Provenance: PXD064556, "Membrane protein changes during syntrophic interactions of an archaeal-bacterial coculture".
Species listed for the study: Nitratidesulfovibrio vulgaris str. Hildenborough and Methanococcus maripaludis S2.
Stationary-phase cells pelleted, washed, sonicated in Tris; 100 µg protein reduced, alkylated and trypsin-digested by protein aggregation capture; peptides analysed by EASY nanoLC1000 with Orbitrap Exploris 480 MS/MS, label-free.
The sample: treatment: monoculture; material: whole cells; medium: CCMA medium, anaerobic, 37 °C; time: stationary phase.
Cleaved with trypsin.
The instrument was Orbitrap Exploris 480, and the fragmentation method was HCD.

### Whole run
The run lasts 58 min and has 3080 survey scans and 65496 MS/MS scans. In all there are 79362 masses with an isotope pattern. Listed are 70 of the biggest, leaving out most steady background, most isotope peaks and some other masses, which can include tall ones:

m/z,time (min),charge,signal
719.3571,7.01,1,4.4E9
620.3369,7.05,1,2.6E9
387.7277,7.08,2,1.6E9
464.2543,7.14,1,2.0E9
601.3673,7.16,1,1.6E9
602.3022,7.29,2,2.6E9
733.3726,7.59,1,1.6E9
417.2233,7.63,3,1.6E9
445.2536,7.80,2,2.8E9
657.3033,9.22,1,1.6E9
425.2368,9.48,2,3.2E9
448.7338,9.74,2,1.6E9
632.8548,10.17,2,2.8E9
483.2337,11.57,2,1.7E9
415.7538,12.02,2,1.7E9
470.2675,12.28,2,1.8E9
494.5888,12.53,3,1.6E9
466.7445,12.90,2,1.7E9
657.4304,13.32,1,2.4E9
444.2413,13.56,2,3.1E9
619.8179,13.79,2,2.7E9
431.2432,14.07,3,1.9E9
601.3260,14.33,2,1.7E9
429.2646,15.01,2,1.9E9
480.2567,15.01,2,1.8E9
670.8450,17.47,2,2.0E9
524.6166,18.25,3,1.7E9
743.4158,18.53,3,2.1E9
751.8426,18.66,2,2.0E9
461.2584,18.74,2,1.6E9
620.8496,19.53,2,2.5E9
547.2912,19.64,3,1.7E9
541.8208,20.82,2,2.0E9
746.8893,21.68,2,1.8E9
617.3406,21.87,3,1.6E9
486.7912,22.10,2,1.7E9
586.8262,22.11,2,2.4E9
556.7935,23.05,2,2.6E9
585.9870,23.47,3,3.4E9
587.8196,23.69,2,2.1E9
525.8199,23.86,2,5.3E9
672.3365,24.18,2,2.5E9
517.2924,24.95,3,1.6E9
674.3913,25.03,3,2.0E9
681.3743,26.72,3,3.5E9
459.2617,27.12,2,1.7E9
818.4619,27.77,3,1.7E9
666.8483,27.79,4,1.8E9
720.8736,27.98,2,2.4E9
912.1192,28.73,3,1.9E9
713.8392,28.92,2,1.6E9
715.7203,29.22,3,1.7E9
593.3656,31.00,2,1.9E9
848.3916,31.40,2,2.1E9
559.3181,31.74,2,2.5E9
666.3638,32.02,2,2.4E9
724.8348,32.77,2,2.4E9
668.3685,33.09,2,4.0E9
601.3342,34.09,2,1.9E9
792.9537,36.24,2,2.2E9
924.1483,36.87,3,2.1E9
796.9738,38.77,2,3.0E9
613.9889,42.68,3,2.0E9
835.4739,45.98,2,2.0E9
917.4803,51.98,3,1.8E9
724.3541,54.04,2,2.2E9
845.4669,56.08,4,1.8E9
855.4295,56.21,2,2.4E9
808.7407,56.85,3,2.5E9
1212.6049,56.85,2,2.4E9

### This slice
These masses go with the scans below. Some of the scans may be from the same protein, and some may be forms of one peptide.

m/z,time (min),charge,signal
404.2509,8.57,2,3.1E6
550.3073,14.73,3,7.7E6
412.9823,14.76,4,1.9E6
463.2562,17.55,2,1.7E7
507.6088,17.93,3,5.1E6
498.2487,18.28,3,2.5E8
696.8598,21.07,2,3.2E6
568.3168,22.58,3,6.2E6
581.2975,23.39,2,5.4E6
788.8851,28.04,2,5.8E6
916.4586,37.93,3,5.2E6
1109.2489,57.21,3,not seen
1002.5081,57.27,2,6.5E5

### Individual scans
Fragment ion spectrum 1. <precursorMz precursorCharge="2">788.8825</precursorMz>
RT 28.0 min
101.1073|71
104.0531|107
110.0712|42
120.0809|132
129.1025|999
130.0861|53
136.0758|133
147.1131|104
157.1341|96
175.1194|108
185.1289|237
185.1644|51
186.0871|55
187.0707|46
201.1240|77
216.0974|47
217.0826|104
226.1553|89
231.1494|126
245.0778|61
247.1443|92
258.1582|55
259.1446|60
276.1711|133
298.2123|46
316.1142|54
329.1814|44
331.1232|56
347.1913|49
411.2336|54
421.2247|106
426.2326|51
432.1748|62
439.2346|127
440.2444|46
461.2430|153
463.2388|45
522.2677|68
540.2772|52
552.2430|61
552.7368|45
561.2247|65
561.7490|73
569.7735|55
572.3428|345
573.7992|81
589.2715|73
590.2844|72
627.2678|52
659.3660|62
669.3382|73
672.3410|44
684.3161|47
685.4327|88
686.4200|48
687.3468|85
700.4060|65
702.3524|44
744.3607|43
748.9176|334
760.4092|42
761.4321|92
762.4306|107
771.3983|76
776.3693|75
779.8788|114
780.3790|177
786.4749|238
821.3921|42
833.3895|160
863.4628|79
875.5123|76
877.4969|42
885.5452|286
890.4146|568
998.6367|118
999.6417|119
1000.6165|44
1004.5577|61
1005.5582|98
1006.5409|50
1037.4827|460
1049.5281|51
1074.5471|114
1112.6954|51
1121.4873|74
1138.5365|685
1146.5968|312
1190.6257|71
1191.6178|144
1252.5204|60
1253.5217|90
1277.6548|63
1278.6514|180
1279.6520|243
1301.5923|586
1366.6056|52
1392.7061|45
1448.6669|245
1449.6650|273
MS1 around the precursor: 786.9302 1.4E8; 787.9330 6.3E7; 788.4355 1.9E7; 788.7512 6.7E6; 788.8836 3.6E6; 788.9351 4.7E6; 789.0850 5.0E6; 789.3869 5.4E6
Matches: no confident match

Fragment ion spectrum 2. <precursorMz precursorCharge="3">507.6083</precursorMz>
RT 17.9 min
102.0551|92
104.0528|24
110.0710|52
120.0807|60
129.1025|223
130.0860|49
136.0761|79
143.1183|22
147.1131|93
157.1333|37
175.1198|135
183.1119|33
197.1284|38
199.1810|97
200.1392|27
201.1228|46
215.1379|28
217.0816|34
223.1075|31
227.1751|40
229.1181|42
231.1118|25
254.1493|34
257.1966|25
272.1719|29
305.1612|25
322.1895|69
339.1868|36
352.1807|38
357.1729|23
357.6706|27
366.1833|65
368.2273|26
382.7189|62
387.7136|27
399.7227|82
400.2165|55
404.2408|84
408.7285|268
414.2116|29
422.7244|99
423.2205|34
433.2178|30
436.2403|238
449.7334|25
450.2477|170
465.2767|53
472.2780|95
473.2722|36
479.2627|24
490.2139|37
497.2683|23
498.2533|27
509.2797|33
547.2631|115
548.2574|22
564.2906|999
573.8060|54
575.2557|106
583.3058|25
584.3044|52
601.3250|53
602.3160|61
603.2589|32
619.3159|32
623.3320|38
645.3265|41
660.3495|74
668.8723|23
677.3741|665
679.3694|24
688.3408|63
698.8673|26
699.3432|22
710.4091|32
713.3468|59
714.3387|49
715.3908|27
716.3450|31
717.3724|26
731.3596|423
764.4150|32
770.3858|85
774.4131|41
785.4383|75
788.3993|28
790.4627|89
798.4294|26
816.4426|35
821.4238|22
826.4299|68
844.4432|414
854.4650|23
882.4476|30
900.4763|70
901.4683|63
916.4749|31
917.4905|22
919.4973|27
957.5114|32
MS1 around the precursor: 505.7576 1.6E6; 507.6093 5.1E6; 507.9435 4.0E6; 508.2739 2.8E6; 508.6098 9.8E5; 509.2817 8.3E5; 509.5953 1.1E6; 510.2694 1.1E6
Matches:
1. KKESEEIINQFR (very high)
From: Probable tRNA pseudouridine synthase D (truD, A0A8T3W9G2)
Annotated peaks:
  175.1198 y1
  322.1895 y2
  450.2477 y3
  564.2906 y4
  677.3741 y5
  339.1868 y5^2+
  790.4627 y6
  919.4973 y7
  257.1966 b2
  129.1025 b2^2+
  473.2722 b4
  602.3160 b5
  731.3596 b6
  366.1833 b6^2+
  844.4432 b7
  422.7244 b7^2+
  479.2627 b8^2+
  305.1612 y2-NH3
  433.2178 y3-NH3
  547.2631 y4-NH3
  660.3495 y5-NH3
  688.3408 y11-NH3^2+
  368.2273 b3-H2O
  584.3044 b5-H2O
  713.3468 b6-H2O
  714.3387 b6-NH3
  357.1729 b6-H2O^2+
  357.6706 b6-NH3^2+
  826.4299 b7-H2O
  414.2116 b7-NH3^2+
  816.4426 a7
  199.1810 internal II-CO
  217.0816 internal ES
  227.1751 internal II
  102.0551 imm. E
  120.0807 imm. F

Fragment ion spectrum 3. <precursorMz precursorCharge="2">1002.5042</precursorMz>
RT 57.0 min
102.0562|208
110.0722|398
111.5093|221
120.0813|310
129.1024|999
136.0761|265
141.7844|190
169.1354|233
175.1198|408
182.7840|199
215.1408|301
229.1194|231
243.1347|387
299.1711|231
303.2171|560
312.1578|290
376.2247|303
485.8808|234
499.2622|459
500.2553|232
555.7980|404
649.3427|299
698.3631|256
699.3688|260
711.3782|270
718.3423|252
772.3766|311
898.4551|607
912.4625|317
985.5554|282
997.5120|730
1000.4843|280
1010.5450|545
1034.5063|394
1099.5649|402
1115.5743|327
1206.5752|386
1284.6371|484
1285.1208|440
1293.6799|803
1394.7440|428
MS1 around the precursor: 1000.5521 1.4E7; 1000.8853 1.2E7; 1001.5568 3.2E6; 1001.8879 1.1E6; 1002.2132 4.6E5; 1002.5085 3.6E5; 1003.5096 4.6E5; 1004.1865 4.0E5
Matches: unidentified

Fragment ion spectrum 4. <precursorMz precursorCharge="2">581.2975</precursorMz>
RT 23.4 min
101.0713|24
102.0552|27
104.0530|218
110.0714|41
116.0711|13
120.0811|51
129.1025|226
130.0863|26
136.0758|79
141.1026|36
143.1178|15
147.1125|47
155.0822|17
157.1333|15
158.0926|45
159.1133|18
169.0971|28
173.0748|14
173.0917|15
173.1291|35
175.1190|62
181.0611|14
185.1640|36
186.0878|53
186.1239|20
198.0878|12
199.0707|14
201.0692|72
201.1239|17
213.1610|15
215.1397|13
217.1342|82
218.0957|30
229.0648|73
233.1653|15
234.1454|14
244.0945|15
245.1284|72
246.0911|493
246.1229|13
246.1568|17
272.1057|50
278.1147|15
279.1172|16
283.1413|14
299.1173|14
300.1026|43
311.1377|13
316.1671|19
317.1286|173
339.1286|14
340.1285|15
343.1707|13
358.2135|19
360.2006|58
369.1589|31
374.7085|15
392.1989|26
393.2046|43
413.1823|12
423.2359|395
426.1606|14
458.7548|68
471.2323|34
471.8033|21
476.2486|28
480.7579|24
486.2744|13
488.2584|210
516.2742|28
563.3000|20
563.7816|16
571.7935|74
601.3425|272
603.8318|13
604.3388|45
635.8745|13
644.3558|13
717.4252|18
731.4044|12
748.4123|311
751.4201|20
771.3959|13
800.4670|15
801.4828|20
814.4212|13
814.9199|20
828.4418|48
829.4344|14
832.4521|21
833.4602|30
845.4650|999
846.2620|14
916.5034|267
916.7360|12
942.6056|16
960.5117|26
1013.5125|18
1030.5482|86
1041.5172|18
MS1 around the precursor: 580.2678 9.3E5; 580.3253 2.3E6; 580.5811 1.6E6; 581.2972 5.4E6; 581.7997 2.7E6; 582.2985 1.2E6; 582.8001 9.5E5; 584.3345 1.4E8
Matches:
1. MNAPFIQNAR (very high)
From: Probable tRNA pseudouridine synthase D (truD, A0A8T3W9G2)
Annotated peaks:
  175.1190 y1
  246.1568 y2
  360.2006 y3
  488.2584 y4
  601.3425 y5
  748.4123 y6
  374.7085 y6^2+
  845.4650 y7
  423.2359 y7^2+
  916.5034 y8
  458.7548 y8^2+
  1030.5482 y9
  246.0911 b2
  317.1286 b3
  158.0926 y1-NH3
  343.1707 y3-NH3
  471.2323 y4-NH3
  828.4418 y7-NH3
  1013.5125 y9-NH3
  229.0648 b2-NH3
  299.1173 b3-H2O
  300.1026 b3-NH3
  218.0957 a2
  141.1026 internal AP-CO
  169.0971 internal AP
  186.0878 internal NA
  217.1342 internal PF-CO
  245.1284 internal PF
  283.1413 internal NAP
  316.1671 internal APF
  358.2135 internal PFI
  486.2744 internal PFIQ
  101.0713 imm. Q
  104.0530 imm. M
  120.0811 imm. F

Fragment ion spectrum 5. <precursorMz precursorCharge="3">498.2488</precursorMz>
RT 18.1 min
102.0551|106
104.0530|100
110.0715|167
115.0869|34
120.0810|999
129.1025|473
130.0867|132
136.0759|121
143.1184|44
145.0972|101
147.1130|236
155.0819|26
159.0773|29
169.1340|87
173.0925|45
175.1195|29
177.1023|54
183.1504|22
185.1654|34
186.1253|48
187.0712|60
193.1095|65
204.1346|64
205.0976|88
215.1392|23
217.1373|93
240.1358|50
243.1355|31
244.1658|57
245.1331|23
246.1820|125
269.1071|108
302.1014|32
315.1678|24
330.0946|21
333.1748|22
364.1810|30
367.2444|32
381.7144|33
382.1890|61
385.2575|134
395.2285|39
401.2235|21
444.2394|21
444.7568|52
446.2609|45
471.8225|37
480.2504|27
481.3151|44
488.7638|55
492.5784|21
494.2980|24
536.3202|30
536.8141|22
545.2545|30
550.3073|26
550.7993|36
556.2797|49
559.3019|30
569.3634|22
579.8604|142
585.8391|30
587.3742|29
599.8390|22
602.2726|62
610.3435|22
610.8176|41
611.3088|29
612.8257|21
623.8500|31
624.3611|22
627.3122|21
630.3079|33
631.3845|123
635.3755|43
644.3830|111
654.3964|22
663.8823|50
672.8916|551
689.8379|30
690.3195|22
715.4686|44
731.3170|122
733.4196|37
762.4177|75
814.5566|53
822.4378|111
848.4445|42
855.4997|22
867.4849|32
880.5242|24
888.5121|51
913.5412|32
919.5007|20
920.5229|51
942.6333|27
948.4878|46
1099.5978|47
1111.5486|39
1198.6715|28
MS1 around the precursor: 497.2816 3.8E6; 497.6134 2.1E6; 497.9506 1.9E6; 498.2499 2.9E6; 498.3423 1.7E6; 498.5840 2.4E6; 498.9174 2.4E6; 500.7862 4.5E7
Matches:
1. HMIYGEMGKLEGK (very high)
From: Prepilin peptidase EppA (eppA, Q6M0N8)
Annotated peaks:
  147.1130 y1
  204.1346 y2
  333.1748 y3
  446.2609 y4
  631.3845 y6
  762.4177 y7
  381.7144 y7^2+
  948.4878 y9
  1111.5486 y10
  556.2797 y10^2+
  612.8257 y11^2+
  269.1071 b2
  382.1890 b3
  545.2545 b4
  602.2726 b5
  731.3170 b6
  129.1025 y1-H2O
  130.0867 y1-NH3
  186.1253 y2-H2O
  315.1678 y3-H2O
  364.1810 b3-H2O
  492.5784 p-NH3^3+
  102.0551 imm. E
  104.0530 imm. M
  110.0715 imm. H
  136.0759 imm. Y

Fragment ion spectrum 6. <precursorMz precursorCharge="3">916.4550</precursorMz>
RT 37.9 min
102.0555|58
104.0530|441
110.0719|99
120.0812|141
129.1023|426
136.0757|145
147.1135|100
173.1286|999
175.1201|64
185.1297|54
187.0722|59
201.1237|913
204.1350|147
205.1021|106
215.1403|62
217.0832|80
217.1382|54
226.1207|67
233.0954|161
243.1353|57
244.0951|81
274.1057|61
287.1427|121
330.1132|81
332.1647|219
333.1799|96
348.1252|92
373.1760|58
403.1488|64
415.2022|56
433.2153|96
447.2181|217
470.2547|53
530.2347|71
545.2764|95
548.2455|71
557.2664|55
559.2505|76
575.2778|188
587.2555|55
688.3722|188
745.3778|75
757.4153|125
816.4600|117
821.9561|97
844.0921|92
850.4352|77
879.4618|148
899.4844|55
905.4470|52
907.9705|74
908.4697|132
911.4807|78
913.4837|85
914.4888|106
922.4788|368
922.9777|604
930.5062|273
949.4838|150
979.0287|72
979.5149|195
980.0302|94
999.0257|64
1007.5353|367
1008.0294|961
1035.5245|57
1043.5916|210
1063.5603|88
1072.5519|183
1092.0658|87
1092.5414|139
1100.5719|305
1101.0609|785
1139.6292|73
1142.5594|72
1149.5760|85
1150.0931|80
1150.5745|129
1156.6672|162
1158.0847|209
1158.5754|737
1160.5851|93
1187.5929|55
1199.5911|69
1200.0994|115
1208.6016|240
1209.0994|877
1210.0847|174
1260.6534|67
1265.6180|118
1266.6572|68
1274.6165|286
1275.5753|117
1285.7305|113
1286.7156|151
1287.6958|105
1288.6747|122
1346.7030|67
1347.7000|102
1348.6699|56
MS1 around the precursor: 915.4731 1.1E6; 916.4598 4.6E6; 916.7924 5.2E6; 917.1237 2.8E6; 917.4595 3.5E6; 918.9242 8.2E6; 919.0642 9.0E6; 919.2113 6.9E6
Matches:
1. SLMTDGEGLSDENLELLNKLQNEGK (very high)
From: Prepilin peptidase EppA (eppA, Q6M0N8)
Annotated peaks:
  147.1135 y1
  204.1350 y2
  333.1799 y3
  447.2181 y4
  575.2778 y5
  688.3722 y6
  816.4600 y7
  930.5062 y8
  1043.5916 y9
  1156.6672 y10
  1285.7305 y11
  922.4788 y16^2+
  979.0287 y17^2+
  1007.5353 y18^2+
  1100.5719 y20^2+
  1158.0847 y21^2+
  1208.6016 y22^2+
  201.1237 b2
  332.1647 b3
  433.2153 b4
  548.2455 b5
  129.1023 y1-H2O
  557.2664 y5-H2O
  913.4837 y8-NH3
  1139.6292 y10-NH3
  999.0257 y18-NH3^2+
  1063.5603 y19-NH3^2+
  1092.0658 y20-NH3^2+
  1149.5760 y21-NH3^2+
  1200.0994 y22-NH3^2+
  1265.6180 y23-NH3^2+
  415.2022 b4-H2O
  530.2347 b5-H2O
  587.2555 b6-H2O
  1142.5594 b21-NH3^2+
  1199.5911 b22-NH3^2+
  173.1286 a2
  187.0722 internal GE
  205.1021 internal MT-CO
  215.1403 internal LE-CO
  217.0832 internal TD
  233.0954 internal MT
  243.1353 internal LE
  244.0951 internal EN
  274.1057 internal TDG
  330.1132 internal MTD-H2O
  348.1252 internal MTD
  373.1760 internal GLSD
  403.1488 internal TDGE
  102.0555 imm. E
  104.0530 imm. M
  922.9777 y16^2+ iso1

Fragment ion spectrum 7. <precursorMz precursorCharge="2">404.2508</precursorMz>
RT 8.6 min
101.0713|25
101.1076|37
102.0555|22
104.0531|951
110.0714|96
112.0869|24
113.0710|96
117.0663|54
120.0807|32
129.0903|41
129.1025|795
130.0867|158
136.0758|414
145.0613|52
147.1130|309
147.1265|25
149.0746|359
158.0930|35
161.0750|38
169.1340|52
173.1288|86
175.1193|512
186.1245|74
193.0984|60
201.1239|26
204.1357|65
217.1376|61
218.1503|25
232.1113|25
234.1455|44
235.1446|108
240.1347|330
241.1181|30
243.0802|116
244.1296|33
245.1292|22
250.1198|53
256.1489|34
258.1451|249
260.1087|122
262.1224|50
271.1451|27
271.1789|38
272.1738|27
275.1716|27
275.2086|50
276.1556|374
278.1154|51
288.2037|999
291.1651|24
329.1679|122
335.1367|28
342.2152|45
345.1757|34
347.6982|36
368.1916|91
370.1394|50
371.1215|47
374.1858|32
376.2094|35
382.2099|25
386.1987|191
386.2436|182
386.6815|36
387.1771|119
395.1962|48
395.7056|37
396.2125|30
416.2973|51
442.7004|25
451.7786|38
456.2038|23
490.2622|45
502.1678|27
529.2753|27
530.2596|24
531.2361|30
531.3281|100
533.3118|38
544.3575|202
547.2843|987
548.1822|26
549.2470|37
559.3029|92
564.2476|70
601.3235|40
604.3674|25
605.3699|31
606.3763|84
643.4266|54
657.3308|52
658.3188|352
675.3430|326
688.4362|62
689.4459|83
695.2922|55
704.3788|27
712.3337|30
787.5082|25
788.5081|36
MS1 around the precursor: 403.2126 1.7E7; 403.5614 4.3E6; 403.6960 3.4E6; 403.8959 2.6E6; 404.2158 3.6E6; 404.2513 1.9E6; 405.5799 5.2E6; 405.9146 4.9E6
Matches: unassigned

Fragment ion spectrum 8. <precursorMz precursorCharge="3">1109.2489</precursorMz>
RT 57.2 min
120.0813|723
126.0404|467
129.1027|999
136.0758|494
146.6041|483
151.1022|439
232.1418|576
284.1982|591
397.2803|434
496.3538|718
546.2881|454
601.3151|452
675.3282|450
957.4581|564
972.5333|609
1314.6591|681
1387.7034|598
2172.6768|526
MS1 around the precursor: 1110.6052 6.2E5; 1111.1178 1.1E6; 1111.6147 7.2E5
Matches: no peptide assigned

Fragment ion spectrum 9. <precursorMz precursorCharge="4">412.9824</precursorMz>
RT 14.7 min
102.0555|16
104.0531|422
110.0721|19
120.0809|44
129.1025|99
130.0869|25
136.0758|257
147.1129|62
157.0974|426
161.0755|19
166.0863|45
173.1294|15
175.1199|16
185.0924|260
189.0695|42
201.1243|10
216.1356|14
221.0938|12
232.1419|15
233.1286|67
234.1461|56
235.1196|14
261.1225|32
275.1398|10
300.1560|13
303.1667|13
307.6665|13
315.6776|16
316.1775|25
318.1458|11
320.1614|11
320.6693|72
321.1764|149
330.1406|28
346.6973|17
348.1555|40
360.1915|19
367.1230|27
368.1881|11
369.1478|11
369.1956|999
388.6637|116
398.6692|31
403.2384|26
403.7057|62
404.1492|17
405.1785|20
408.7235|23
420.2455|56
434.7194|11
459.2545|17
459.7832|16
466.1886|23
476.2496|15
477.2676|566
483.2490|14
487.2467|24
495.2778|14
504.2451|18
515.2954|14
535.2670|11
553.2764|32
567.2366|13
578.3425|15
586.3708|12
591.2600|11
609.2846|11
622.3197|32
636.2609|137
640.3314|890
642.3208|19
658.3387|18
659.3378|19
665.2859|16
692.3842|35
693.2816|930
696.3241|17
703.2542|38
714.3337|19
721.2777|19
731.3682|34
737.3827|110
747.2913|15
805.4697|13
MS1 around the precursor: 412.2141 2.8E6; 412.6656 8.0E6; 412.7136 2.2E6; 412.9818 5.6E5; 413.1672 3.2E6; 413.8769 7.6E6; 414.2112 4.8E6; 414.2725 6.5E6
Compared with scan 2, the neutral mass is about 128.10 Da heavier. Shared peaks include that scan's b2^2+. Shifted by that mass, divided by the ion's charge: that scan's y3 to 578.3425 (y4 here), y4 to 692.3842 (y5 here), y5 to 805.4697 (y6 here), y5^2+ to 403.2384 (y6^2+ here).
Matches:
1. KKESEEIINQFRK (high)
From: Probable tRNA pseudouridine synthase D (truD, A0A8T3W9G2)
Annotated peaks:
  147.1129 y1
  578.3425 y4
  692.3842 y5
  346.6973 y5^2+
  805.4697 y6
  403.2384 y6^2+
  459.7832 y7^2+
  129.1025 b2^2+
  130.0869 y1-NH3
  515.2954 y8-H2O^2+
  714.3337 b6-NH3
  408.7235 p-NH3^4+
  102.0555 imm. E
  120.0809 imm. F

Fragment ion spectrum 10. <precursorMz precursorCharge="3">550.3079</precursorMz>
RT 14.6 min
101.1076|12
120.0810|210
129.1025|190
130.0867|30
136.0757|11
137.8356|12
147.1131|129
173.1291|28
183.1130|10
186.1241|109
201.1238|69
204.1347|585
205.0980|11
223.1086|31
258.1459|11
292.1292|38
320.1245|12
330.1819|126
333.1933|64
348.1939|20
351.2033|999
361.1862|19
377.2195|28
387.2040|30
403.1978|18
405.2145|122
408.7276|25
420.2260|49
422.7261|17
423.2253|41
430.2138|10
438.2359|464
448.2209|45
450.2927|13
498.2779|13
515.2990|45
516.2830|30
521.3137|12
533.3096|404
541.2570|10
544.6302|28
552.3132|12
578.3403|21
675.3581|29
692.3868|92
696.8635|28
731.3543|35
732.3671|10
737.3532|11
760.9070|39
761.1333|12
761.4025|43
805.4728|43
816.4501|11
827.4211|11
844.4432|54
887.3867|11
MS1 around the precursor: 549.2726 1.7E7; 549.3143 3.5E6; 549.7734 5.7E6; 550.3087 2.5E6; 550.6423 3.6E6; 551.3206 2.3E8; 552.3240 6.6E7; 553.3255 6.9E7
Same neutral mass as scan 9, in a different charge state and at about the same time. Shared peaks include that scan's b2^2+, y1, y4, y5 and y6.
Matches:
1. KKESEEIINQFRK (very high)
From: Probable tRNA pseudouridine synthase D (truD, A0A8T3W9G2)
Annotated peaks:
  147.1131 y1
  578.3403 y4
  692.3868 y5
  805.4728 y6
  696.8635 y11^2+
  760.9070 y12^2+
  129.1025 b2^2+
  731.3543 b6
  844.4432 b7
  422.7261 b7^2+
  130.0867 y1-NH3
  675.3581 y5-NH3
  515.2990 y8-H2O^2+
  827.4211 b7-NH3
  101.1076 a1
  816.4501 a7
  544.6302 p-NH3^3+
  120.0810 imm. F
  761.4025 y12^2+ iso1

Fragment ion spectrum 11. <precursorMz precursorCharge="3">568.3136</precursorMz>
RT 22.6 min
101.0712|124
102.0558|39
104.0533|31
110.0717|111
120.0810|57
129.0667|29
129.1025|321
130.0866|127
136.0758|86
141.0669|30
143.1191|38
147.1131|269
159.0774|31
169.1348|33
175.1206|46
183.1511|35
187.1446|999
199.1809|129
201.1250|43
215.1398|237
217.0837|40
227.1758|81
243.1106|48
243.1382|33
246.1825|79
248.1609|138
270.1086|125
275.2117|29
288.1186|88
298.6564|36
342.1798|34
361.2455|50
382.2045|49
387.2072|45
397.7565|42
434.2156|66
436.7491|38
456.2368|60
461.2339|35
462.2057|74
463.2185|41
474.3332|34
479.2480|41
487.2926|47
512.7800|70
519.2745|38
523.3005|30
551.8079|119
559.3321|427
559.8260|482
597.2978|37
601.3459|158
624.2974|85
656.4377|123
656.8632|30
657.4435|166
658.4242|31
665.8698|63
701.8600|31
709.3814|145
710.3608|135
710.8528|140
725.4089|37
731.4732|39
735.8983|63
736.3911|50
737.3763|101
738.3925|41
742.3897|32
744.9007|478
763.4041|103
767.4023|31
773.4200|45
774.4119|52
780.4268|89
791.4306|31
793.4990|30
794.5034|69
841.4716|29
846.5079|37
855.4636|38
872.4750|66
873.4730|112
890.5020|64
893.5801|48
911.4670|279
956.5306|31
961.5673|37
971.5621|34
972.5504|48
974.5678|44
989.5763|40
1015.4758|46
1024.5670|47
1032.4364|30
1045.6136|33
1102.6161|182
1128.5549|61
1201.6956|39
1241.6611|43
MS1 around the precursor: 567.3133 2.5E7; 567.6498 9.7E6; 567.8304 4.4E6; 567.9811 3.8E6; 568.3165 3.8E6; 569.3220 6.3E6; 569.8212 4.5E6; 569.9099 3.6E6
Matches: no confident match

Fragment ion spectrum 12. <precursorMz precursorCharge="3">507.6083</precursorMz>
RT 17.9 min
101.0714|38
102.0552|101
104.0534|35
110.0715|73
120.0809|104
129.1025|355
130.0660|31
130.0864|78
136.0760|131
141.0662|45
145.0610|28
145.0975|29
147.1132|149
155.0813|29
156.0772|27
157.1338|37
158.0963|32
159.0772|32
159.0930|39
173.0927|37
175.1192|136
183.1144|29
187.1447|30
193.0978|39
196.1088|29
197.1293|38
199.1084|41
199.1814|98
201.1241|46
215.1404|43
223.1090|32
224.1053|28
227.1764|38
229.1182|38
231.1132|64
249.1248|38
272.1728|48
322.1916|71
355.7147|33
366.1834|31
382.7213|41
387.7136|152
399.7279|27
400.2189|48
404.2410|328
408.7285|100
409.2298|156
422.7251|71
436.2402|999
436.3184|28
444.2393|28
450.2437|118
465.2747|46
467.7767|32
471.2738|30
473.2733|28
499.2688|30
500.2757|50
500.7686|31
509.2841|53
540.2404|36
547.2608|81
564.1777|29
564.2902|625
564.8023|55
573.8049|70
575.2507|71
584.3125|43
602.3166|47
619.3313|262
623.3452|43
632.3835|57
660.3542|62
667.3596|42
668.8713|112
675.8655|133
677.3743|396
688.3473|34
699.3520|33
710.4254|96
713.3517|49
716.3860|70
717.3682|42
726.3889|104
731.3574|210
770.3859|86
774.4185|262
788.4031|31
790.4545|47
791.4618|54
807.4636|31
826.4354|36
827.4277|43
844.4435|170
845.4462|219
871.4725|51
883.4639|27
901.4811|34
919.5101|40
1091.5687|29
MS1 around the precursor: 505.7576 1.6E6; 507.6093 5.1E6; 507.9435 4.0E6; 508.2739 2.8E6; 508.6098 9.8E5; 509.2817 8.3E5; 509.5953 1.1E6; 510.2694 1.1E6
The same precursor as scan 2 and at about the same time. Shared peaks include scan 2's b7^2+, y1, y2, y3, y4, y5, y6 and y7.
Matches:
1. KKESEEIINQFR (very high)
From: Probable tRNA pseudouridine synthase D (truD, A0A8T3W9G2)
Annotated peaks:
  175.1192 y1
  322.1916 y2
  450.2437 y3
  564.2902 y4
  677.3743 y5
  790.4545 y6
  919.5101 y7
  129.1025 b2^2+
  473.2733 b4
  602.3166 b5
  731.3574 b6
  366.1834 b6^2+
  844.4435 b7
  422.7251 b7^2+
  547.2608 y4-NH3
  660.3542 y5-NH3
  688.3473 y11-NH3^2+
  713.3517 b6-H2O
  826.4354 b7-H2O
  101.0714 imm. Q
  102.0552 imm. E
  120.0809 imm. F

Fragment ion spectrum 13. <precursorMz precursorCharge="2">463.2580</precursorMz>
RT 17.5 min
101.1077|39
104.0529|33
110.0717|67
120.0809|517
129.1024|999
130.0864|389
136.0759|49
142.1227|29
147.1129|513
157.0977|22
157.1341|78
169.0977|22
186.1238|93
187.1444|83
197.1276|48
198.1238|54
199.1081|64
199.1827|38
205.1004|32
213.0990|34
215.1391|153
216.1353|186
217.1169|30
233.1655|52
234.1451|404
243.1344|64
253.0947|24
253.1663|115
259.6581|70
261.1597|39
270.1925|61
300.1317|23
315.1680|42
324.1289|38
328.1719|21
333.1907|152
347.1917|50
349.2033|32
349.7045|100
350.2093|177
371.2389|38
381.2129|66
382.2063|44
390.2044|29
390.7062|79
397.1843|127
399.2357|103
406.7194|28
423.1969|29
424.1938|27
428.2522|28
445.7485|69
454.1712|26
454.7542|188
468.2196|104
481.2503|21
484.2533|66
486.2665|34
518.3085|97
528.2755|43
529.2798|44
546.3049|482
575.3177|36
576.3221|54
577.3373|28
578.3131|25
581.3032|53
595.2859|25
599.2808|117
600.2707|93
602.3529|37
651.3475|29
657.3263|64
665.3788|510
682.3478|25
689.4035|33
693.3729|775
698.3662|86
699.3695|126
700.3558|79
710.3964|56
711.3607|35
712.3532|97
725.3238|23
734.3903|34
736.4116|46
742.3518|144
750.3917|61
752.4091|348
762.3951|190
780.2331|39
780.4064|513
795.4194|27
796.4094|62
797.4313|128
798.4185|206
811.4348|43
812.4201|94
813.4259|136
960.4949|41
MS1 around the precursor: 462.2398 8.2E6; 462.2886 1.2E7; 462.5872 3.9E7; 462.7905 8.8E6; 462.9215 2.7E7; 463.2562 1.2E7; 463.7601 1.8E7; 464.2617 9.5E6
Matches: no reliable match
Seems to contain ions of: GKELFLVDHAEK (3+, m/z 462.59): y1 147.1129, b2 186.1238, b3 315.1680, y3 347.1917, b4 428.2522, y4 484.2533, b5 575.3177, y5 599.2808, y7 811.4348

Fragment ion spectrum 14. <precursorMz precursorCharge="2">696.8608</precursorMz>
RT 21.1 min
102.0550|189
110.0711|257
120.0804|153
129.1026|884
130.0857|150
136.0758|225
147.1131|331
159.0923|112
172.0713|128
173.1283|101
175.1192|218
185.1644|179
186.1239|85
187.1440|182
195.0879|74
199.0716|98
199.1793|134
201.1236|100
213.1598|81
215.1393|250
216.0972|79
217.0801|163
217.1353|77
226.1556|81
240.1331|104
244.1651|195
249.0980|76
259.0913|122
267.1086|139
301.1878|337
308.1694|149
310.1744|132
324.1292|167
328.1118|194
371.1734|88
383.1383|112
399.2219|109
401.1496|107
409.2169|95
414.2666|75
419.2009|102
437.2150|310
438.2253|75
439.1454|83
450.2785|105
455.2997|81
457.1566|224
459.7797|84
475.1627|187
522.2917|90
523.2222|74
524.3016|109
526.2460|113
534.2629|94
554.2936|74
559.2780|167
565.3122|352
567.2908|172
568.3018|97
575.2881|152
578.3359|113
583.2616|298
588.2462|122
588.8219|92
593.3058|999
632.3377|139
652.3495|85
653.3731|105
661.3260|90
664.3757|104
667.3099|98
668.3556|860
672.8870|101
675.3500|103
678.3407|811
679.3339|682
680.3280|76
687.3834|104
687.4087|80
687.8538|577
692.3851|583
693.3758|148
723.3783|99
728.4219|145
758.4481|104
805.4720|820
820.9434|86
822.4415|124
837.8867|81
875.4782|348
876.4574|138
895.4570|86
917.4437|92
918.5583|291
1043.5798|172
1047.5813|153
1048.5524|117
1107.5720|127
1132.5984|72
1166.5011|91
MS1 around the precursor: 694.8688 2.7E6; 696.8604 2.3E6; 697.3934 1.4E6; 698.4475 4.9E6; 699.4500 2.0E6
Compared with scan 9, this peptide measures about 256.19 Da lighter. Recurring here: scan 9's y1, y4, y5, y6 and y7^2+.
Matches:
1. ESEEIINQFRK (very high)
From: Probable tRNA pseudouridine synthase D (truD, A0A8T3W9G2)
Annotated peaks:
  147.1131 y1
  450.2785 y3
  578.3359 y4
  692.3851 y5
  805.4720 y6
  918.5583 y7
  459.7797 y7^2+
  1047.5813 y8
  524.3016 y8^2+
  588.8219 y9^2+
  632.3377 y10^2+
  217.0801 b2
  475.1627 b4
  588.2462 b5
  129.1026 y1-H2O
  130.0857 y1-NH3
  675.3500 y5-NH3
  199.0716 b2-H2O
  328.1118 b3-H2O
  457.1566 b4-H2O
  102.0550 a1
  687.8538 p-H2O^2+
  120.0804 imm. F

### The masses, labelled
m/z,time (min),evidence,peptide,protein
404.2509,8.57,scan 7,unknown,-
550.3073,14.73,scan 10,KKESEEIINQFRK,truD
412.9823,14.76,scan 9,KKESEEIINQFRK,truD
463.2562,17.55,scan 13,unknown,-
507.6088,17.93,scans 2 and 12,KKESEEIINQFR,truD
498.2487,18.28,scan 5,HMIYGEMGKLEGK,eppA
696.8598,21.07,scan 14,ESEEIINQFRK,truD
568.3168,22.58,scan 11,unknown,-
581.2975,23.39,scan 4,MNAPFIQNAR,truD
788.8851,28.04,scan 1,unknown,-
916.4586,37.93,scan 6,SLMTDGEGLSDENLELLNKLQNEGK,eppA
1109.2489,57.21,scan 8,unknown,-
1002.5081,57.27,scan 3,unknown,-

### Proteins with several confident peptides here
- Scans 2, 4, 9, 10, 12 and 14: 4 peptides of Probable tRNA pseudouridine synthase D (truD, A0A8T3W9G2). These scans cover residues 1-23 of its 430 residues.
- Scans 5 and 6: 2 peptides of Prepilin peptidase EppA (eppA, Q6M0N8). These scans cover residues 272-309 of its 346 residues.